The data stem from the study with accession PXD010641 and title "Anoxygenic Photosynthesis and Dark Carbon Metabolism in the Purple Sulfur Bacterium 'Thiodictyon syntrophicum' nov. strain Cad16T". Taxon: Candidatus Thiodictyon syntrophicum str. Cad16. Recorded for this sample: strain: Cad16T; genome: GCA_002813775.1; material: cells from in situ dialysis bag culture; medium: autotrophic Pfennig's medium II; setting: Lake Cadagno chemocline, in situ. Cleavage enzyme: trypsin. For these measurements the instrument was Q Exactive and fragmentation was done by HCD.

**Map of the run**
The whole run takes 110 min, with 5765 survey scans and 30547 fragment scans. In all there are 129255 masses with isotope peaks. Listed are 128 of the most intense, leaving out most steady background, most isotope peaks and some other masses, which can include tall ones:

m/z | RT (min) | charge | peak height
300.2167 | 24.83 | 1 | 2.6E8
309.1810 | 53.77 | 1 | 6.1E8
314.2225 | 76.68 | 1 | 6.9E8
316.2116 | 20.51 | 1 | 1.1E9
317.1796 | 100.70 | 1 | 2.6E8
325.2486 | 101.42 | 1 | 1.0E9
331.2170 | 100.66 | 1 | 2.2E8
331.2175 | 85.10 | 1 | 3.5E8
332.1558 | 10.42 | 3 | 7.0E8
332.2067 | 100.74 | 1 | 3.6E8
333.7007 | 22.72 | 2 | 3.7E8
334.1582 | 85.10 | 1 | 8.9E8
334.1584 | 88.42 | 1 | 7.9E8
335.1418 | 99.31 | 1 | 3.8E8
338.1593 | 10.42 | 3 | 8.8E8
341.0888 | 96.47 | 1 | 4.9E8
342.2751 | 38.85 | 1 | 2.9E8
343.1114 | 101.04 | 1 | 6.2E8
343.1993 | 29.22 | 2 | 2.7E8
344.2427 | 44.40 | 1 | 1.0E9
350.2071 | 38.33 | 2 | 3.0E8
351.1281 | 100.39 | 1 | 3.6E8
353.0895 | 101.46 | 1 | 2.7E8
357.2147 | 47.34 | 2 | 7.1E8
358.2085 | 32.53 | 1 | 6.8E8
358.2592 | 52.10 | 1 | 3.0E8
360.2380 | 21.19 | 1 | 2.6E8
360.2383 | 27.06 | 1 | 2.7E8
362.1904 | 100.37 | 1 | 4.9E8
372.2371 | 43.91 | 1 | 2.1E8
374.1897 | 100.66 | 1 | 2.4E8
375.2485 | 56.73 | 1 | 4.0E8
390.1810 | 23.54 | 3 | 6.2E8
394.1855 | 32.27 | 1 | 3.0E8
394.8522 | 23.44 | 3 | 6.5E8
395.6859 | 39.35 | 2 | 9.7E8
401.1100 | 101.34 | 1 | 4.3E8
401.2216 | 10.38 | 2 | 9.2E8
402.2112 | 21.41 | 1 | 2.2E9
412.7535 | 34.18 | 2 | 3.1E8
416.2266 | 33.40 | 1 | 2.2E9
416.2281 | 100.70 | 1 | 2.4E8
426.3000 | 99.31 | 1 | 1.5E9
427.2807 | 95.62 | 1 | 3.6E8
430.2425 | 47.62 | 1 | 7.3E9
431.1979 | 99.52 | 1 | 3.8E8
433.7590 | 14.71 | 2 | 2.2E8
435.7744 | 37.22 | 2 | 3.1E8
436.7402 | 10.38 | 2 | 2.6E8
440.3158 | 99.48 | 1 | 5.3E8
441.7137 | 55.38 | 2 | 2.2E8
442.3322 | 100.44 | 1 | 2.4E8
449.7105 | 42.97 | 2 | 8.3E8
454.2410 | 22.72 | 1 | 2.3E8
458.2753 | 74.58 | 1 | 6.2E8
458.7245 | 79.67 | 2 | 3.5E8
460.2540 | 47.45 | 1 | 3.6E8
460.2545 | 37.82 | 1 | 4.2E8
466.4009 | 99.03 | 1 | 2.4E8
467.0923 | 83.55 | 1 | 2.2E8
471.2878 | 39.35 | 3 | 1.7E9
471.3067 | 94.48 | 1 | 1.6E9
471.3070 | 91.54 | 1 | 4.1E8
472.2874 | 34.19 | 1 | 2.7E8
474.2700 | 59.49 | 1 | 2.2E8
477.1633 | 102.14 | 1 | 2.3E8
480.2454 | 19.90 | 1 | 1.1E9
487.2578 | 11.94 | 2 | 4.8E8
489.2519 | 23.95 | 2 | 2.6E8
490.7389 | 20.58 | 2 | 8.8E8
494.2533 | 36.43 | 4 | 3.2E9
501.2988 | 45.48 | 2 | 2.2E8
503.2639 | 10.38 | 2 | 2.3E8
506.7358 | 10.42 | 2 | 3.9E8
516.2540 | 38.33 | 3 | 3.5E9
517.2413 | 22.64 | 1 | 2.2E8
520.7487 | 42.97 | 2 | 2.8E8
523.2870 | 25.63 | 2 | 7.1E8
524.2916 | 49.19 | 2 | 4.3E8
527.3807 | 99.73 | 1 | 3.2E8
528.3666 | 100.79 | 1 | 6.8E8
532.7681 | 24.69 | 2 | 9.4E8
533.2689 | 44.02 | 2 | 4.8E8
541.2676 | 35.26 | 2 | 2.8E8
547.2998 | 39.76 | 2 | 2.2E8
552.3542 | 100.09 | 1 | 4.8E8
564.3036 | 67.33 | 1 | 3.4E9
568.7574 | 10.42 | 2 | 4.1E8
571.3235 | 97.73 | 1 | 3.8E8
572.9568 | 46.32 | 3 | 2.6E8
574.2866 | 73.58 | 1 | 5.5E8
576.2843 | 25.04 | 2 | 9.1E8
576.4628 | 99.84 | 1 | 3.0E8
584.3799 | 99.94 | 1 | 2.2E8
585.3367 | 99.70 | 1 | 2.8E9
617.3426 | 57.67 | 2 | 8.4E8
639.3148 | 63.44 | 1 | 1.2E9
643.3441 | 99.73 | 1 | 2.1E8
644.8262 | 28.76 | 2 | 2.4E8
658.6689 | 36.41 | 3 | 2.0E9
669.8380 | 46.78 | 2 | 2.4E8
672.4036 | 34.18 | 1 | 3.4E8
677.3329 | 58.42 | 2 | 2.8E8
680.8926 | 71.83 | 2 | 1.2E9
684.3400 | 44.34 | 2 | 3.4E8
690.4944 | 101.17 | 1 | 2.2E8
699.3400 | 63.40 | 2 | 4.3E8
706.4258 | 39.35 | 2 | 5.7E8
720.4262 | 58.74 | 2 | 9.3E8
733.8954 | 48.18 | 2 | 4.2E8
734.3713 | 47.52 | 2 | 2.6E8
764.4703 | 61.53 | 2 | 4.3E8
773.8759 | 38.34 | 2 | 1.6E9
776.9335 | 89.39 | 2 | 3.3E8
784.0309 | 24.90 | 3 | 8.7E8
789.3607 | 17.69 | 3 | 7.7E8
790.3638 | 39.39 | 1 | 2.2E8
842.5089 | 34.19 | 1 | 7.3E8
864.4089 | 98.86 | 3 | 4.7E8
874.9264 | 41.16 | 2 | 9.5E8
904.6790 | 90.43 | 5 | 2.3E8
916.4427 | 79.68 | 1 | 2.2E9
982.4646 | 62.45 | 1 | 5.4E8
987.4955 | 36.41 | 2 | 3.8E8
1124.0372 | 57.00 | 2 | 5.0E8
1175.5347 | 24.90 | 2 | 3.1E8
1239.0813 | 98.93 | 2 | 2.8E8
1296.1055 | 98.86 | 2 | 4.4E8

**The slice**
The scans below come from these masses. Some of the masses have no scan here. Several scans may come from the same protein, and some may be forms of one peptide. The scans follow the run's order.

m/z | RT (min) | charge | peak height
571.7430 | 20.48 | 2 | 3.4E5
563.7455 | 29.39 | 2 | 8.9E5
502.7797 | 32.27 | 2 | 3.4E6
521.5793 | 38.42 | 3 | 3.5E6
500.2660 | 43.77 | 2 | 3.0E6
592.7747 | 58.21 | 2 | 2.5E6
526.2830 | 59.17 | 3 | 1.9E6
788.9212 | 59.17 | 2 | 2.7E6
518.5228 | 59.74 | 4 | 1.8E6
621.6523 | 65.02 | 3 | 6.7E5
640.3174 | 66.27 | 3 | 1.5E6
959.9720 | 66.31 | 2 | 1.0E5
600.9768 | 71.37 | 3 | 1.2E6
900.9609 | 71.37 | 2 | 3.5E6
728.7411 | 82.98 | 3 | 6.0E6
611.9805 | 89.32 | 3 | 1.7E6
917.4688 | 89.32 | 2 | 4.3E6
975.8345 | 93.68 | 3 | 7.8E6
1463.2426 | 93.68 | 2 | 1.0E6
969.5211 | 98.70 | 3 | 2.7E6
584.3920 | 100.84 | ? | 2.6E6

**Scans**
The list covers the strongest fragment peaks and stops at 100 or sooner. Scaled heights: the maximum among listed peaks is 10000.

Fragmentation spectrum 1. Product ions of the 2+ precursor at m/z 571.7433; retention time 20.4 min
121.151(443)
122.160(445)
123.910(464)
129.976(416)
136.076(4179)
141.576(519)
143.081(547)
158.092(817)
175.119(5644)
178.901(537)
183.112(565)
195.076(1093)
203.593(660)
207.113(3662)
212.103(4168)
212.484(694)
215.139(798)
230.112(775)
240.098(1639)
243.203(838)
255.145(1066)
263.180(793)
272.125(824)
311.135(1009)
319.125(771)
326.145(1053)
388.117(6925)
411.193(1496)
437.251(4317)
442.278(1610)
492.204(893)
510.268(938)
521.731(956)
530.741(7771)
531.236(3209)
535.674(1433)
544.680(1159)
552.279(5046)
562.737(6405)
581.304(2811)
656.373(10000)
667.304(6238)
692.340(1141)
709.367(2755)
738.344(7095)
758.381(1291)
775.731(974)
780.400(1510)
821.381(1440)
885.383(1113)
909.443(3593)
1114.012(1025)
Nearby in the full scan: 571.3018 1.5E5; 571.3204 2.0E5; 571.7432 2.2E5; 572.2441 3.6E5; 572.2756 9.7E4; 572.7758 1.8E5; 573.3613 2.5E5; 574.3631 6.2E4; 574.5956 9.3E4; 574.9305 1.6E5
Candidate: QEM(+15.99)ADDYVR
Est. probability: 0.99
From: Heterodisulfide reductase (THSYN_16435, A0A2K8U9W9, Candidatus Thiodictyon)
Annotated peaks: 175.119 is y1, 437.251 is y3, 552.279 is y4, 667.304 is y5, 738.344 is y6, 885.383 is y7, 158.092 is y1-NH3, 821.381 is y7-CH4SO, 240.098 is b2-H2O, 388.117 is b3-NH3, 230.112 is a2, 562.737 is prec-H2O²⁺, 136.076 is imm(Y)
Probably co-isolated: YAEAQAAYTR [z=2] - 510.268 is y4, 581.304 is y5, 709.367 is y6, 780.400 is y7, 909.443 is y8

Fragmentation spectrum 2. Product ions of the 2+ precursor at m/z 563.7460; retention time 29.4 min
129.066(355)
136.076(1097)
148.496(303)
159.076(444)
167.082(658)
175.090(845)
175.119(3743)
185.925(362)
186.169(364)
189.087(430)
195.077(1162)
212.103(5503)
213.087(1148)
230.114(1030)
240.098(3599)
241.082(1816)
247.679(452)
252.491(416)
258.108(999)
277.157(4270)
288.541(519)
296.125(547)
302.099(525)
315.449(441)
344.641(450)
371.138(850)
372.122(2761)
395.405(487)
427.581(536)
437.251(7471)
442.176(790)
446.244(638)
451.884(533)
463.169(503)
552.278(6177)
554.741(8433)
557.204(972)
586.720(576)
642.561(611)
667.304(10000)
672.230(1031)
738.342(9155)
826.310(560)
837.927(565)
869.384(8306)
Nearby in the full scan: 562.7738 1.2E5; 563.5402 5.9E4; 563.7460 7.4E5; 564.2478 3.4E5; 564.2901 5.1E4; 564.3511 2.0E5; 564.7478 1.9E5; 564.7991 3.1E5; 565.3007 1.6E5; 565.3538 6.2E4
Against scan 1, the neutral mass is about 15.99 Da lighter. Shared peaks include scan 1's y1, y3, y4, y5 and y6. Shifted by that mass: that scan's y7 to 869.384.
Candidate: QEMADDYVR
Est. probability: 0.99
From: Heterodisulfide reductase (THSYN_16435, A0A2K8U9W9, Candidatus Thiodictyon)
Annotated peaks: 175.119 is y1, 437.251 is y3, 552.278 is y4, 667.304 is y5, 738.342 is y6, 869.384 is y7, 258.108 is b2, 240.098 is b2-H2O, 241.082 is b2-NH3, 371.138 is b3-H2O, 372.122 is b3-NH3, 442.176 is b4-H2O, 557.204 is b5-H2O, 672.230 is b6-H2O, 230.114 is a2, 554.741 is prec-H2O²⁺, 302.099 is internal ADD, 136.076 is imm(Y)

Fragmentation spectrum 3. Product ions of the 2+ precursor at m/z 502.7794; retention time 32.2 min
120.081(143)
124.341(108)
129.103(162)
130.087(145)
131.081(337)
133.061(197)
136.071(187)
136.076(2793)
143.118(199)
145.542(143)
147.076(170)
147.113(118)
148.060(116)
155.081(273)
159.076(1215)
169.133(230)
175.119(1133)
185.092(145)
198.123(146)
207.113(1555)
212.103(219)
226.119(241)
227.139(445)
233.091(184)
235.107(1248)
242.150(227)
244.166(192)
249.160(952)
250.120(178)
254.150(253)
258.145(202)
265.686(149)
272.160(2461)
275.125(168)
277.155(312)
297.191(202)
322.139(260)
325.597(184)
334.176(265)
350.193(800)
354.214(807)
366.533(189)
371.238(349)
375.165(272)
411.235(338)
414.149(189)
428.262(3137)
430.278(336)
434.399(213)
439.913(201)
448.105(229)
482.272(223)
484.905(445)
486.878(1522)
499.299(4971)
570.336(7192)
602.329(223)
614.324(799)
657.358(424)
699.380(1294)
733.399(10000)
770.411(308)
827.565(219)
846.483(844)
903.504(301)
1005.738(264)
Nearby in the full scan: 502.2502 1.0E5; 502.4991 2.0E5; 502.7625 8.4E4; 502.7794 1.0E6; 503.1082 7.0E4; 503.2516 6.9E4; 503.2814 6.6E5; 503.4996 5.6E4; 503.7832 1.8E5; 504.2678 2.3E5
Candidate: TGIYAAGPVR
Est. probability: 0.99
From: Heterodisulfide reductase (THSYN_16435, A0A2K8U9W9, Candidatus Thiodictyon)
Annotated peaks: 175.119 is y1, 371.238 is y3, 428.262 is y4, 499.299 is y5, 570.336 is y6, 733.399 is y7, 846.483 is y8, 903.504 is y9, 159.076 is b2, 272.160 is b3, 354.214 is y3-NH3, 411.235 is y4-NH3, 482.272 is y5-NH3, 277.155 is y6-NH3²⁺, 254.150 is b3-H2O, 131.081 is a2, 244.166 is a3, 155.081 is internal GP, 207.113 is internal YA-CO, 226.119 is internal AGP, 235.107 is internal YA, 334.176 is internal GIY, 136.076 is imm(Y)

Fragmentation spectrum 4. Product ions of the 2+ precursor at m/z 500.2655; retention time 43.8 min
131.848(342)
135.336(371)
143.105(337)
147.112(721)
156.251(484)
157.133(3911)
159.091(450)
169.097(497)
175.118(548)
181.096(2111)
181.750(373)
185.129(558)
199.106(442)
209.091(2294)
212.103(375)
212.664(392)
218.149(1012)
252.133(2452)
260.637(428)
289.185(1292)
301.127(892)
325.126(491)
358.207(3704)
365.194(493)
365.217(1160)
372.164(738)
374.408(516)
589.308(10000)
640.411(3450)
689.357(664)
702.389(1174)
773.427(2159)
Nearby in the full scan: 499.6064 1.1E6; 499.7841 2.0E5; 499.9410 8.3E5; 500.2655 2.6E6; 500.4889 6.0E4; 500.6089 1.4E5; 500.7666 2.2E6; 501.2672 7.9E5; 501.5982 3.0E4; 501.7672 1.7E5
Candidate: EPALGGWAAK
Est. probability: 0.99
From: Heterodisulfide reductase (THSYN_16435, A0A2K8U9W9, Candidatus Thiodictyon)
Annotated peaks: 147.112 is y1, 218.149 is y2, 289.185 is y3, 589.308 is y6, 702.389 is y7, 773.427 is y8, 209.091 is b2-H2O, 199.106 is a2, 157.133 is internal AL-CO, 169.097 is internal PA, 185.129 is internal AL, 301.127 is internal GGW, 372.164 is internal GGWA, 159.091 is imm(W)

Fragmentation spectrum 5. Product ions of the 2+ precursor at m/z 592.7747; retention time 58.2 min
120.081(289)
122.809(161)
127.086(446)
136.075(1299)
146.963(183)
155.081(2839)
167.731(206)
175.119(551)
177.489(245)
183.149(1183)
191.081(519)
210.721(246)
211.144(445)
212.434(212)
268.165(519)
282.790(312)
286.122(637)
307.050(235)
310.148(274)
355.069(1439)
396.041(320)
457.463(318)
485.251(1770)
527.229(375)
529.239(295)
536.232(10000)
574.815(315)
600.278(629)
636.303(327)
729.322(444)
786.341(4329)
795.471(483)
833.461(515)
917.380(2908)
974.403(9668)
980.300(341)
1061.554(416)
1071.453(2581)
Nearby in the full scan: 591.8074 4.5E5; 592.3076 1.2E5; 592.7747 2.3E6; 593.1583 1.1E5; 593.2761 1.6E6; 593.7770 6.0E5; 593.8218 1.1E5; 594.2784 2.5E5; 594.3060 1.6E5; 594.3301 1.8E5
Candidate: LPGMGEDFYR
Est. probability: 0.99
From: Heterodisulfide reductase (THSYN_16435, A0A2K8U9W9, Candidatus Thiodictyon)
Annotated peaks: 175.119 is y1, 485.251 is y3, 600.278 is y4, 729.322 is y5, 786.341 is y6, 917.380 is y7, 974.403 is y8, 1071.453 is y9, 536.232 is y9²⁺, 211.144 is b2, 268.165 is b3, 527.229 is y9-H2O²⁺, 183.149 is a2, 127.086 is internal PG-CO, 155.081 is internal PG, 286.122 is internal PGM, 120.081 is imm(F), 136.075 is imm(Y)

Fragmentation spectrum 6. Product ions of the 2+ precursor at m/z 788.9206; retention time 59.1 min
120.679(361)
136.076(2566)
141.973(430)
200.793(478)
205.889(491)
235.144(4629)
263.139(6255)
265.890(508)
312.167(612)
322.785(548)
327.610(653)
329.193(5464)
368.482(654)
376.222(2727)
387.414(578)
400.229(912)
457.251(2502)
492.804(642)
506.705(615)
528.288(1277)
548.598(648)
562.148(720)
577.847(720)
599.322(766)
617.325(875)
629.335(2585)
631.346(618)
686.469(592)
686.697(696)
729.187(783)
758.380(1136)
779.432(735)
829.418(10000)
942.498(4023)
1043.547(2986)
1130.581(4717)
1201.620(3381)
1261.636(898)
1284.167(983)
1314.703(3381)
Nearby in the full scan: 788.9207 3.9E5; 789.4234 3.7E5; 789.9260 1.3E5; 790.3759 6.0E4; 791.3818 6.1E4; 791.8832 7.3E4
Candidate: VYLASTLAETAGAPGR
Est. probability: 0.99
From: Heterodisulfide reductase (THSYN_16435, A0A2K8U9W9, Candidatus Thiodictyon)
Annotated peaks: 329.193 is y3, 400.229 is y4, 457.251 is y5, 528.288 is y6, 629.335 is y7, 758.380 is y8, 829.418 is y9, 942.498 is y10, 1043.547 is y11, 1130.581 is y12, 1201.620 is y13, 1314.703 is y14, 263.139 is b2, 376.222 is b3, 312.167 is y3-NH3, 617.325 is b6-H2O, 235.144 is a2, 136.076 is imm(Y)

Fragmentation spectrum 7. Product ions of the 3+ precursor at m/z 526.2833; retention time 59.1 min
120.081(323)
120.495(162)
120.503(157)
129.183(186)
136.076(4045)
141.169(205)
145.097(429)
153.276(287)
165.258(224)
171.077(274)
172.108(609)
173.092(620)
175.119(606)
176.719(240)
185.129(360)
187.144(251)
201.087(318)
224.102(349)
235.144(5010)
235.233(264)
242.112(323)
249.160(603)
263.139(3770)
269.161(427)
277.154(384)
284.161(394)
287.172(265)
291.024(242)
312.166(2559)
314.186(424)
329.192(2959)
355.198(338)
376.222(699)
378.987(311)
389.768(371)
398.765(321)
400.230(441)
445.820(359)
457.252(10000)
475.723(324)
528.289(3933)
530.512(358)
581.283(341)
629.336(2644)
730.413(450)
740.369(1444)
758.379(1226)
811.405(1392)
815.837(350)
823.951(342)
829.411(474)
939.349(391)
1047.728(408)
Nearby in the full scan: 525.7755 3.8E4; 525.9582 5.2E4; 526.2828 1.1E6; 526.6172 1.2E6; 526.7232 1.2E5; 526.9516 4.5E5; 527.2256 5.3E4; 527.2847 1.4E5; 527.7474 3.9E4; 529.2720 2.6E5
Same neutral mass as scan 6, at another charge and at about the same time. Recurring here: that scan's b3, y3, y4, y5, y6, y7, y8 and y9.
Candidate: VYLASTLAETAGAPGR
Est. probability: 0.99
From: Heterodisulfide reductase (THSYN_16435, A0A2K8U9W9, Candidatus Thiodictyon)
Annotated peaks: 175.119 is y1, 329.192 is y3, 400.230 is y4, 457.252 is y5, 528.289 is y6, 629.336 is y7, 758.379 is y8, 829.411 is y9, 263.139 is b2, 376.222 is b3, 312.166 is y3-NH3, 740.369 is y8-H2O, 811.405 is y9-H2O, 730.413 is b7-H2O, 235.144 is a2, 145.097 is internal TA-CO, 173.092 is internal TA, 185.129 is internal LA, 201.087 is internal AE, 249.160 is internal YL-CO, 277.154 is internal YL, 136.076 is imm(Y)

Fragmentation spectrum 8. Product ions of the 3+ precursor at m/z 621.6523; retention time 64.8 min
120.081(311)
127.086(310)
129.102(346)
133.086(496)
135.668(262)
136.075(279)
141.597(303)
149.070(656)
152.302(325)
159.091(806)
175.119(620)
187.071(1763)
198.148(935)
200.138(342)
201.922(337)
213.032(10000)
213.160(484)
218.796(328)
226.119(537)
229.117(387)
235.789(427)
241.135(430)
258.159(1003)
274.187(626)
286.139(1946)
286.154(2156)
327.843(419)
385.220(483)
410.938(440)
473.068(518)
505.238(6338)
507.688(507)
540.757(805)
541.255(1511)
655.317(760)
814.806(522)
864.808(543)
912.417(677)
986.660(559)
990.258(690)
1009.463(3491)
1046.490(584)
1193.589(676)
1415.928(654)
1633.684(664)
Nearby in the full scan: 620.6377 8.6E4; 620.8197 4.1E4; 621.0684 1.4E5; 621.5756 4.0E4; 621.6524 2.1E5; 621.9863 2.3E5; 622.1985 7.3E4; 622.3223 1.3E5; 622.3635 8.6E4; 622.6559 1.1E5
Candidate: EGVVWVLAPGAEHDEVR
Est. probability: 0.99
From: Heterodisulfide reductase (THSYN_16435, A0A2K8U9W9, Candidatus Thiodictyon)
Annotated peaks: 175.119 is y1, 274.187 is y2, 655.317 is y5, 912.417 is y8, 1009.463 is y9, 505.238 is y9²⁺, 540.757 is y10²⁺, 1193.589 is y11, 187.071 is b2, 286.139 is b3, 385.220 is y3-H2O, 213.160 is internal VL, 226.119 is internal APG, 229.117 is internal EV, 258.159 is internal VW-CO, 286.154 is internal VW, 159.091 is imm(W)

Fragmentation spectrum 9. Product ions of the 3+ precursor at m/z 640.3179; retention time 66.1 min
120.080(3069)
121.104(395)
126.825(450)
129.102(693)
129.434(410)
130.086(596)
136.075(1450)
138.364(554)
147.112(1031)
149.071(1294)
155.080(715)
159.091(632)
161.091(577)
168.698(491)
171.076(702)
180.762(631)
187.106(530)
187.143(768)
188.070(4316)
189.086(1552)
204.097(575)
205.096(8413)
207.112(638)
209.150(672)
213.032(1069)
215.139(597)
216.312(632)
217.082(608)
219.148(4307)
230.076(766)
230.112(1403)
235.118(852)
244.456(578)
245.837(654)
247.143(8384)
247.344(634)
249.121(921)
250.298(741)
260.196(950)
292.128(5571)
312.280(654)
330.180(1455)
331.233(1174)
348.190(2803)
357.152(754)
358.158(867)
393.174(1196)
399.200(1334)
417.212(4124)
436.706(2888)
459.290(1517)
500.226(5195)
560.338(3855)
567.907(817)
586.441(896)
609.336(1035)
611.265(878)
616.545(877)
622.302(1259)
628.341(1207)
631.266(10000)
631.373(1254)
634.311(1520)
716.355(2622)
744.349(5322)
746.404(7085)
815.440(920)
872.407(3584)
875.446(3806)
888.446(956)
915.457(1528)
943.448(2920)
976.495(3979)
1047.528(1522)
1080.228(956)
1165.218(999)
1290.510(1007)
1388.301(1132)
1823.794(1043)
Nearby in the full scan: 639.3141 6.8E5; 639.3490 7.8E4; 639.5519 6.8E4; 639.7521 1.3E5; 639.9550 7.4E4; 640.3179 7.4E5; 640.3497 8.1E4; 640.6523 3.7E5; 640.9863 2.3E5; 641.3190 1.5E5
Candidate: RPMDMLQATEDATGAALK
Est. probability: 0.99
From: Heterodisulfide reductase (THSYN_16435, A0A2K8U9W9, Candidatus Thiodictyon)
Annotated peaks: 147.112 is y1, 260.196 is y2, 331.233 is y3, 459.290 is y5, 560.338 is y6, 631.373 is y7, 746.404 is y8, 875.446 is y9, 976.495 is y10, 1047.528 is y11, 500.226 is b4, 631.266 is b5, 744.349 is b6, 872.407 is b7, 436.706 is b7²⁺, 943.448 is b8, 129.102 is y1-H2O, 130.086 is y1-NH3, 716.355 is a6, 915.457 is a8, 634.311 is prec-H2O³⁺, 230.112 is internal ATG

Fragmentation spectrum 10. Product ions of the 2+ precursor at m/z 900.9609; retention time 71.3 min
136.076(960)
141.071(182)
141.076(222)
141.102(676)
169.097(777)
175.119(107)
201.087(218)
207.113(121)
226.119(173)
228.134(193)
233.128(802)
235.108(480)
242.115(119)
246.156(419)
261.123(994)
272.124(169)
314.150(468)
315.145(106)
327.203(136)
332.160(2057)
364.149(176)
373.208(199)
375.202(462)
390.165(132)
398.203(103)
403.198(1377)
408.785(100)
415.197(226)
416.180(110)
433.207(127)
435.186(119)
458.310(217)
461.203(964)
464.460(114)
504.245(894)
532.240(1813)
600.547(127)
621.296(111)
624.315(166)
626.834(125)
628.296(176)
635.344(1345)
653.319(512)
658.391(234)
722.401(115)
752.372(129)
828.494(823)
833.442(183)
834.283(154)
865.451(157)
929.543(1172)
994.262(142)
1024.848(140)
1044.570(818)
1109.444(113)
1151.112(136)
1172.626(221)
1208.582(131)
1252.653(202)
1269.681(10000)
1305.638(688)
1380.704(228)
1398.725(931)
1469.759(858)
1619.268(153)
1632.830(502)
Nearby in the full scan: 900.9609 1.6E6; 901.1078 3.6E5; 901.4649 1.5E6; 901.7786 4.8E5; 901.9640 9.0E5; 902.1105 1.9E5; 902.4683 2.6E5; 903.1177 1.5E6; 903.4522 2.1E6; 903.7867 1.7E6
Candidate: APYAEPQDTGLAELVAR
Est. probability: 0.99
From: Heterodisulfide reductase (THSYN_16435, A0A2K8U9W9, Candidatus Thiodictyon)
Annotated peaks: 175.119 is y1, 246.156 is y2, 458.310 is y4, 658.391 is y6, 828.494 is y8, 929.543 is y9, 1044.570 is y10, 1172.626 is y11, 1269.681 is y12, 635.344 is y12²⁺, 1398.725 is y13, 1469.759 is y14, 1632.830 is y15, 169.097 is b2, 332.160 is b3, 403.198 is b4, 532.240 is b5, 1252.653 is y12-NH3, 626.834 is y12-NH3²⁺, 1380.704 is y13-H2O, 314.150 is b3-H2O, 141.102 is a2, 375.202 is a4, 504.245 is a5, 201.087 is internal AE, 207.113 is internal YA-CO, 226.119 is internal PQ, 233.128 is internal PY-CO, 235.108 is internal YA, 261.123 is internal PY, 364.149 is internal YAE, 461.203 is internal PYAE, 136.076 is imm(Y)

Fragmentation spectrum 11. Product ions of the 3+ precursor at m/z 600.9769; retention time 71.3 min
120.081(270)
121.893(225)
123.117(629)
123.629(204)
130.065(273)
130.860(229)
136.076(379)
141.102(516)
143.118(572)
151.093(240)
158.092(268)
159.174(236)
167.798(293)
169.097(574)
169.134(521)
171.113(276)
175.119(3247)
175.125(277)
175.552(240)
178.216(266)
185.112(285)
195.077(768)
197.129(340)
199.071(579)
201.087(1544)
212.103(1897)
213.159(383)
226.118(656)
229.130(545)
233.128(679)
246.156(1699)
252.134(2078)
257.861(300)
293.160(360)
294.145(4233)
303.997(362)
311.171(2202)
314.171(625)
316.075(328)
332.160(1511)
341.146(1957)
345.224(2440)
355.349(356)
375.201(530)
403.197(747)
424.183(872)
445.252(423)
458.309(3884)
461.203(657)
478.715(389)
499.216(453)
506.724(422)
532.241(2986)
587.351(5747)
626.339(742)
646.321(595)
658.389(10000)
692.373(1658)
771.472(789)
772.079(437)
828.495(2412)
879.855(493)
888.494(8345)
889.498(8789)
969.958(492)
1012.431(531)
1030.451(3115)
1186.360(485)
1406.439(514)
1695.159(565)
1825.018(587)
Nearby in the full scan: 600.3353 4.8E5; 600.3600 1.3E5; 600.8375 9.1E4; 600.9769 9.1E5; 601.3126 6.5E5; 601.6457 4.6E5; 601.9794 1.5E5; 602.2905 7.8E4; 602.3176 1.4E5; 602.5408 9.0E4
The same neutral mass as scan 10, in a different charge state and at about the same time. Shared peaks include scan 10's b3, b4, b5, y1, y2, y4, y6 and y8.
Candidate: APYAEPQDTGLAELVAR
Est. probability: 0.99
From: Heterodisulfide reductase (THSYN_16435, A0A2K8U9W9, Candidatus Thiodictyon)
Annotated peaks: 175.119 is y1, 246.156 is y2, 345.224 is y3, 458.309 is y4, 587.351 is y5, 658.389 is y6, 771.472 is y7, 828.495 is y8, 169.097 is b2, 332.160 is b3, 403.197 is b4, 532.241 is b5, 1030.451 is b10, 158.092 is y1-NH3, 229.130 is y2-NH3, 626.339 is y12-H2O²⁺, 1012.431 is b10-H2O, 141.102 is a2, 375.201 is a4, 143.118 is internal GL-CO, 171.113 is internal GL, 201.087 is internal AE, 213.159 is internal LV, 226.118 is internal PQ, 314.171 is internal LAE, 341.146 is internal PQD, 461.203 is internal PYAE, 499.216 is internal PQDTG, 136.076 is imm(Y)

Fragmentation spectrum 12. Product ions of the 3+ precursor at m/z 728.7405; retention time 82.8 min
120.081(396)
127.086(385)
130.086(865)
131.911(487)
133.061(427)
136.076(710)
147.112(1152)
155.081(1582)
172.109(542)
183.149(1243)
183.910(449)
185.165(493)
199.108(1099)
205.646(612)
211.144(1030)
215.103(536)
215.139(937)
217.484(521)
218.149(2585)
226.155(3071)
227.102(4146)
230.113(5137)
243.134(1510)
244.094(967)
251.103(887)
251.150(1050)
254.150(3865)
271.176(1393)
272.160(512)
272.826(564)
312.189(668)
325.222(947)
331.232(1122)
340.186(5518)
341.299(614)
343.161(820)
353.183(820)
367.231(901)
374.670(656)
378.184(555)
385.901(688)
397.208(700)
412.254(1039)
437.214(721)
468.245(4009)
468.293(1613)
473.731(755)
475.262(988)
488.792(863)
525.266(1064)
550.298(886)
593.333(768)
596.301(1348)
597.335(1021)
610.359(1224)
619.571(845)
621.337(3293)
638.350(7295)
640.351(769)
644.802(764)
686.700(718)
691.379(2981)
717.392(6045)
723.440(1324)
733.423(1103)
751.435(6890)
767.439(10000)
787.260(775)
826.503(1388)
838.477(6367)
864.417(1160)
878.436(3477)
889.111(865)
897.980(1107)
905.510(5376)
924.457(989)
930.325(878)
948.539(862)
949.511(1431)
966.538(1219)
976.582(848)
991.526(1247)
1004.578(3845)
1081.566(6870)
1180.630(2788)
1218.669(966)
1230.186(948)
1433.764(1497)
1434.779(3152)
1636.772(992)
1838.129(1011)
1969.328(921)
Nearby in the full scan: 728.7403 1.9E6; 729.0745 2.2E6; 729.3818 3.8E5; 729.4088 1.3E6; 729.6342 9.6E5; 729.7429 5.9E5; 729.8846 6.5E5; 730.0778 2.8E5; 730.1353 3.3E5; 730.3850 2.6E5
Candidate: LPELGAGLPGVVDQAGLEHLAK
Est. probability: 0.98
From: Heterodisulfide reductase (THSYN_16435, A0A2K8U9W9, Candidatus Thiodictyon)
Annotated peaks: 147.112 is y1, 218.149 is y2, 331.232 is y3, 468.293 is y4, 597.335 is y5, 767.439 is y7, 838.477 is y8, 966.538 is y9, 1081.566 is y10, 1180.630 is y11, 640.351 is y12²⁺, 1433.764 is y14, 717.392 is y14²⁺, 211.144 is b2, 340.186 is b3, 638.350 is b7, 751.435 is b8, 905.510 is b10, 1004.578 is b11, 1218.669 is b13, 130.086 is y1-NH3, 949.511 is y9-NH3, 475.262 is y9-NH3²⁺, 733.423 is b8-H2O, 183.149 is a2, 312.189 is a3, 610.359 is a7, 723.440 is a8, 976.582 is a11, 127.086 is internal PG-CO, 155.081 is internal PG, 199.108 is internal PE-CO, 215.103 is internal VD, 215.139 is internal EL-CO, 227.102 is internal PE, 243.134 is internal EL, 244.094 is internal DQ, 251.150 is internal HL, 254.150 is internal PGV, 343.161 is internal VDQ, 367.231 is internal LPGV, 397.208 is internal PELG, 437.214 is internal GLEH, 468.245 is internal PELGA, 525.266 is internal PELGAG, 596.301 is internal PGVVDQ

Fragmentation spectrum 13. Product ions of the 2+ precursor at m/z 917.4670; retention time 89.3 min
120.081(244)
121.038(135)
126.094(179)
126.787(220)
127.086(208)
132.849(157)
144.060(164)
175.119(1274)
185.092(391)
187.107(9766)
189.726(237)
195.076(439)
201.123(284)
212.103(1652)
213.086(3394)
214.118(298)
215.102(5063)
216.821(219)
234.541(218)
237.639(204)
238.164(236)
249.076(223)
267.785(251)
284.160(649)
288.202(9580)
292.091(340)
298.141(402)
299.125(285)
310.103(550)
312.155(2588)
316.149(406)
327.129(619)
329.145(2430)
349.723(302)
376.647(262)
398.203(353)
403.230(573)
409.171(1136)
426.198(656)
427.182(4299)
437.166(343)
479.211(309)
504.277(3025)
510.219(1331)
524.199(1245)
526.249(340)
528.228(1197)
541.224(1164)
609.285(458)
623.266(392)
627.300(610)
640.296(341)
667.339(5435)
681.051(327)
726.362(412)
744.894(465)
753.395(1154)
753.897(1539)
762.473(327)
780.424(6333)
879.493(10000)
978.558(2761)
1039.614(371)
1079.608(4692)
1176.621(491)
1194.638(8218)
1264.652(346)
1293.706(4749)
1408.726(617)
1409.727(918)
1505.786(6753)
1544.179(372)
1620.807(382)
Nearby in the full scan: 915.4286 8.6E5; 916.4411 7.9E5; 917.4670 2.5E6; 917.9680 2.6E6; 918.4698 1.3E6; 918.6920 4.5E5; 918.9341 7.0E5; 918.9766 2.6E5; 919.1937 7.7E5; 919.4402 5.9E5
Candidate: DVNPDVDTVVLYTDLR
Est. probability: 0.99
From: Heterodisulfide reductase (THSYN_16435, A0A2K8U9W9, Candidatus Thiodictyon)
Annotated peaks: 175.119 is y1, 288.202 is y2, 403.230 is y3, 504.277 is y4, 667.339 is y5, 780.424 is y6, 879.493 is y7, 978.558 is y8, 1079.608 is y9, 1194.638 is y10, 1293.706 is y11, 1408.726 is y12, 1505.786 is y13, 753.395 is y13²⁺, 215.102 is b2, 329.145 is b3, 426.198 is b4, 541.224 is b5, 640.296 is b6, 1176.621 is y10-H2O, 409.171 is b4-NH3, 524.199 is b5-NH3, 623.266 is b6-NH3, 187.107 is a2, 398.203 is a4, 185.092 is internal PD-CO, 201.123 is internal TV, 212.103 is internal NP, 213.086 is internal PD, 214.118 is internal VN, 298.141 is internal VDT-H2O, 312.155 is internal PDV, 316.149 is internal VDT, 327.129 is internal NPD, 427.182 is internal PDVD, 528.228 is internal PDVDT, 627.300 is internal PDVDTV, 753.897 is y13²⁺ iso1, 1409.727 is y12 iso1

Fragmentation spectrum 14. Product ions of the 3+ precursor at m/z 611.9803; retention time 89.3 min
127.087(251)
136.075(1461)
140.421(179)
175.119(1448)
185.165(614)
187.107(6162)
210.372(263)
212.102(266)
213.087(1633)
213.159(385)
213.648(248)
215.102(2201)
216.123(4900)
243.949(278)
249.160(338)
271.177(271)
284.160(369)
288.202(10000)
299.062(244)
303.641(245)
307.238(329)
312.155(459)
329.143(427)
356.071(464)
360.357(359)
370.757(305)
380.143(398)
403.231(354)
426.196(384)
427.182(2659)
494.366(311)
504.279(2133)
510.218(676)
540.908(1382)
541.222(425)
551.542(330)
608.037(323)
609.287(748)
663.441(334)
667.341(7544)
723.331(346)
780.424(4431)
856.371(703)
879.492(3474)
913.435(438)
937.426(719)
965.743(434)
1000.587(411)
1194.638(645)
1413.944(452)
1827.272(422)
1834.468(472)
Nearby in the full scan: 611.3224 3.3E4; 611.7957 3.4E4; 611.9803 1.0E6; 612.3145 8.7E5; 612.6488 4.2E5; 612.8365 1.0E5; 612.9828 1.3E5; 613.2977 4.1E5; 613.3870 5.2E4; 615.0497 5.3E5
Same neutral mass as scan 13, in a different charge state and at about the same time. The peaks in common include scan 13's y1, y2, y3, y4, y5, y6, y7 and y10.
Candidate: DVNPDVDTVVLYTDLR
Est. probability: 0.99
From: Heterodisulfide reductase (THSYN_16435, A0A2K8U9W9, Candidatus Thiodictyon)
Annotated peaks: 175.119 is y1, 288.202 is y2, 403.231 is y3, 504.279 is y4, 667.341 is y5, 780.424 is y6, 879.492 is y7, 1194.638 is y10, 215.102 is b2, 329.143 is b3, 426.196 is b4, 541.222 is b5, 856.371 is b8, 271.177 is y2-NH3, 937.426 is b9-H2O, 187.107 is a2, 185.165 is internal VL-CO, 212.102 is internal NP, 213.087 is internal PD, 213.159 is internal VL, 312.155 is internal PDV, 380.143 is internal YTD, 427.182 is internal PDVD, 136.075 is imm(Y)

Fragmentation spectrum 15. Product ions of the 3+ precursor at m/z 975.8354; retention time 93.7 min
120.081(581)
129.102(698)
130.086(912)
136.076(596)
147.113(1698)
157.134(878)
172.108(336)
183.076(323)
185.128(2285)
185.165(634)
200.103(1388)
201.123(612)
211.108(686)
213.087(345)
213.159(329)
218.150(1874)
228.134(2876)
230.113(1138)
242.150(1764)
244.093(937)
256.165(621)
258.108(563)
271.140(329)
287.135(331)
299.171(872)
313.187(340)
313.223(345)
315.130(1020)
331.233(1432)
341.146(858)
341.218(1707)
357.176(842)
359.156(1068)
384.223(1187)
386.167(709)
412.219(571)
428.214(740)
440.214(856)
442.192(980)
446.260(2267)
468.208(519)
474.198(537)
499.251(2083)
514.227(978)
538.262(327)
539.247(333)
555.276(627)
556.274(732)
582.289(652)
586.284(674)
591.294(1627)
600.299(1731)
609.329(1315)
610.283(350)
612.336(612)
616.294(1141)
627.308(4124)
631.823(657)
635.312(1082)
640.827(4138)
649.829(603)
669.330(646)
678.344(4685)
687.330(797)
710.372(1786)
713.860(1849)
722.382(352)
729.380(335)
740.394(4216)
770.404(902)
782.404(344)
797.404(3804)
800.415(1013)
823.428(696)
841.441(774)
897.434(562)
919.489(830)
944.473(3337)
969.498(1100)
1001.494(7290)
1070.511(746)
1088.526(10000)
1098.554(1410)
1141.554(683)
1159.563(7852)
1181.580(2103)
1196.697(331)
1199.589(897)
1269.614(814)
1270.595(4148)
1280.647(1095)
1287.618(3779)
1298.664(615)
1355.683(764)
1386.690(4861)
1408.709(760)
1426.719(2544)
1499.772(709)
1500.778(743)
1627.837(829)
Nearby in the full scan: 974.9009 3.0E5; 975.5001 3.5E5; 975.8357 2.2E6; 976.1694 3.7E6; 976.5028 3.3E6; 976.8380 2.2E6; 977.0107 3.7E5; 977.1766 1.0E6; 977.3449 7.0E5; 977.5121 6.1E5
Candidate: IAAQDGAITQETVGAIVQASGFSTYDLAK
Est. probability: 0.99
From: Heterodisulfide reductase (THSYN_16435, A0A2K8U9W9, Candidatus Thiodictyon)
Annotated peaks: 147.113 is y1, 218.150 is y2, 331.233 is y3, 446.260 is y4, 609.329 is y5, 710.372 is y6, 797.404 is y7, 944.473 is y8, 1001.494 is y9, 1088.526 is y10, 1159.563 is y11, 1287.618 is y12, 1386.690 is y13, 1499.772 is y14, 1627.837 is y16, 185.128 is b2, 256.165 is b3, 384.223 is b4, 499.251 is b5, 556.274 is b6, 627.308 is b7, 740.394 is b8, 841.441 is b9, 969.498 is b10, 1199.589 is b12, 1298.664 is b13, 1355.683 is b14, 1426.719 is b15, 129.102 is y1-H2O, 130.086 is y1-NH3, 201.123 is y2-NH3, 313.223 is y3-H2O, 1070.511 is y10-H2O, 1141.554 is y11-H2O, 1269.614 is y12-H2O, 1270.595 is y12-NH3, 635.312 is y12-H2O²⁺, 538.262 is b6-H2O, 539.247 is b6-NH3, 610.283 is b7-NH3, 722.382 is b8-H2O, 823.428 is b9-H2O, 1181.580 is b12-H2O, 1280.647 is b13-H2O, 1408.709 is b15-H2O, 157.134 is a2, 172.108 is internal AQ-CO, 185.165 is internal IV-CO, 200.103 is internal AQ, 213.159 is internal IV, 228.134 is internal VQ, 230.113 is internal TQ, 242.150 is internal GAI, 244.093 is internal QD, 258.108 is internal QE, 271.140 is internal AAQ, 287.135 is internal QAS, 299.171 is internal VQA, 315.130 is internal AQD, 341.146 is internal TQE-H2O, 341.218 is internal IVQ, 357.176 is internal DGAI, 359.156 is internal TQE, 386.167 is internal AAQD, 120.081 is imm(F), 136.076 is imm(Y), 1500.778 is y14 iso1

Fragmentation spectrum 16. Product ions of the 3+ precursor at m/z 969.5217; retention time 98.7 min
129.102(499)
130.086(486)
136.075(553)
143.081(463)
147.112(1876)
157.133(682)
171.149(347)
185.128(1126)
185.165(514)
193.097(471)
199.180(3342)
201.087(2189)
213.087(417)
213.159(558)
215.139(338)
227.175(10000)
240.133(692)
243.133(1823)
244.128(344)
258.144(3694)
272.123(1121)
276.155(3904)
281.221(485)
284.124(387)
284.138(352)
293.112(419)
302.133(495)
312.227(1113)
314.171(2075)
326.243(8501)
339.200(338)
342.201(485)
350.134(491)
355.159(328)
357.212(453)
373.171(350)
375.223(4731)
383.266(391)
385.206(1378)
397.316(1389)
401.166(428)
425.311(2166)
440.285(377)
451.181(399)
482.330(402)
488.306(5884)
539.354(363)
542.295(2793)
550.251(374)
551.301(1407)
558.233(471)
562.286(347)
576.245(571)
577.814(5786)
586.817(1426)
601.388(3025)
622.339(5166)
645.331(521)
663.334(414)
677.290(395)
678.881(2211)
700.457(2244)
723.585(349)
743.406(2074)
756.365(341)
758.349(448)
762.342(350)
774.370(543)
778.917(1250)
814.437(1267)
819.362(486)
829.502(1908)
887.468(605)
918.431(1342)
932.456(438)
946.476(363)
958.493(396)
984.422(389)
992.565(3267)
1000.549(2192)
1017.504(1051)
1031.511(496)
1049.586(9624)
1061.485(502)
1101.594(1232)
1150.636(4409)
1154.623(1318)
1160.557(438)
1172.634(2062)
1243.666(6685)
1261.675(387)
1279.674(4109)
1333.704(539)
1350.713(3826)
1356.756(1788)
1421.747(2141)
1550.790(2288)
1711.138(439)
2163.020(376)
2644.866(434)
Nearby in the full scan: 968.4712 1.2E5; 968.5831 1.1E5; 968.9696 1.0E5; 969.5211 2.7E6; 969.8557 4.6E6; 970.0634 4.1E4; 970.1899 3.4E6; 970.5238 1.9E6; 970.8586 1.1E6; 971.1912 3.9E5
Candidate: ILVVGGGM(+15.99)SGLTAAIEAAETGYEVLLVEK
Est. probability: 0.99
From: Heterodisulfide reductase (THSYN_16435, A0A2K8U9W9, Candidatus Thiodictyon)
Annotated peaks: 147.112 is y1, 276.155 is y2, 375.223 is y3, 488.306 is y4, 601.388 is y5, 700.457 is y6, 829.502 is y7, 992.565 is y8, 1049.586 is y9, 1150.636 is y10, 1279.674 is y11, 1350.713 is y12, 1421.747 is y13, 1550.790 is y14, 227.175 is b2, 326.243 is b3, 425.311 is b4, 482.330 is b5, 539.354 is b6, 743.406 is b8, 887.468 is b10, 1000.549 is b11, 1101.594 is b12, 1172.634 is b13, 1243.666 is b14, 1356.756 is b15, 129.102 is y1-H2O, 130.086 is y1-NH3, 258.144 is y2-H2O, 357.212 is y3-H2O, 1261.675 is y11-H2O, 1154.623 is b13-H2O, 199.180 is a2, 397.316 is a4, 143.081 is internal AA, 157.133 is internal AI-CO, 185.128 is internal AI, 185.165 is internal LV-CO, 201.087 is internal EA, 213.159 is internal LV, 215.139 is internal LT, 243.133 is internal IE, 244.128 is internal TAA, 272.123 is internal EAA, 284.124 is internal AET-H2O, 293.112 is internal YE, 302.133 is internal AET, 312.227 is internal LVV, 314.171 is internal AIE, 342.201 is internal EVL, 350.134 is internal GYE, 373.171 is internal AAET, 385.206 is internal AAIE, 401.166 is internal EAAE, 451.181 is internal ETGY, 136.075 is imm(Y)

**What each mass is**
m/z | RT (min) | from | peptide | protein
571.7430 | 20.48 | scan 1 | QEM(+15.99)ADDYVR | Heterodisulfide reductase (A0A2K8U9W9)
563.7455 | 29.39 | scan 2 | QEMADDYVR | Heterodisulfide reductase (A0A2K8U9W9)
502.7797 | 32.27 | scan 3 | TGIYAAGPVR | Heterodisulfide reductase (A0A2K8U9W9)
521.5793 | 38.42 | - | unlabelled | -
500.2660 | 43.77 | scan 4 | EPALGGWAAK | Heterodisulfide reductase (A0A2K8U9W9)
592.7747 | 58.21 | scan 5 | LPGMGEDFYR | Heterodisulfide reductase (A0A2K8U9W9)
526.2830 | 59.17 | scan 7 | VYLASTLAETAGAPGR | Heterodisulfide reductase (A0A2K8U9W9)
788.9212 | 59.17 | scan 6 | VYLASTLAETAGAPGR | Heterodisulfide reductase (A0A2K8U9W9)
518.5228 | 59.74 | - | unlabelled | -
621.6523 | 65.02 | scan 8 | EGVVWVLAPGAEHDEVR | Heterodisulfide reductase (A0A2K8U9W9)
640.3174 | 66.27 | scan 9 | RPMDMLQATEDATGAALK | Heterodisulfide reductase (A0A2K8U9W9)
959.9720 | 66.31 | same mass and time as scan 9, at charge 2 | RPMDMLQATEDATGAALK | Heterodisulfide reductase (A0A2K8U9W9)
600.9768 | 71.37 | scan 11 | APYAEPQDTGLAELVAR | Heterodisulfide reductase (A0A2K8U9W9)
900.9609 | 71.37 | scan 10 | APYAEPQDTGLAELVAR | Heterodisulfide reductase (A0A2K8U9W9)
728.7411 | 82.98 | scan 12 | LPELGAGLPGVVDQAGLEHLAK | Heterodisulfide reductase (A0A2K8U9W9)
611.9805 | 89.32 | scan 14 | DVNPDVDTVVLYTDLR | Heterodisulfide reductase (A0A2K8U9W9)
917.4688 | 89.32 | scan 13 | DVNPDVDTVVLYTDLR | Heterodisulfide reductase (A0A2K8U9W9)
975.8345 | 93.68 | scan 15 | IAAQDGAITQETVGAIVQASGFSTYDLAK | Heterodisulfide reductase (A0A2K8U9W9)
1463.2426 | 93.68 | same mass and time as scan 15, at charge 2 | IAAQDGAITQETVGAIVQASGFSTYDLAK | Heterodisulfide reductase (A0A2K8U9W9)
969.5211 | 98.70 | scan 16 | ILVVGGGM(+15.99)SGLTAAIEAAETGYEVLLVEK | Heterodisulfide reductase (A0A2K8U9W9)
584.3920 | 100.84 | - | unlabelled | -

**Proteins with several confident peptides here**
- Scans 1, 2, 3, 4, 5, 6, 7, 8, 9, 10, 11, 12, 13, 14, 15 and 16: 12 peptides of Heterodisulfide reductase (THSYN_16435, A0A2K8U9W9, Candidatus Thiodictyon). These scans cover residues 93-118, 142-180, 189-205, 214-229, 234-284, 338-363 and 489-516 of its 754 residues.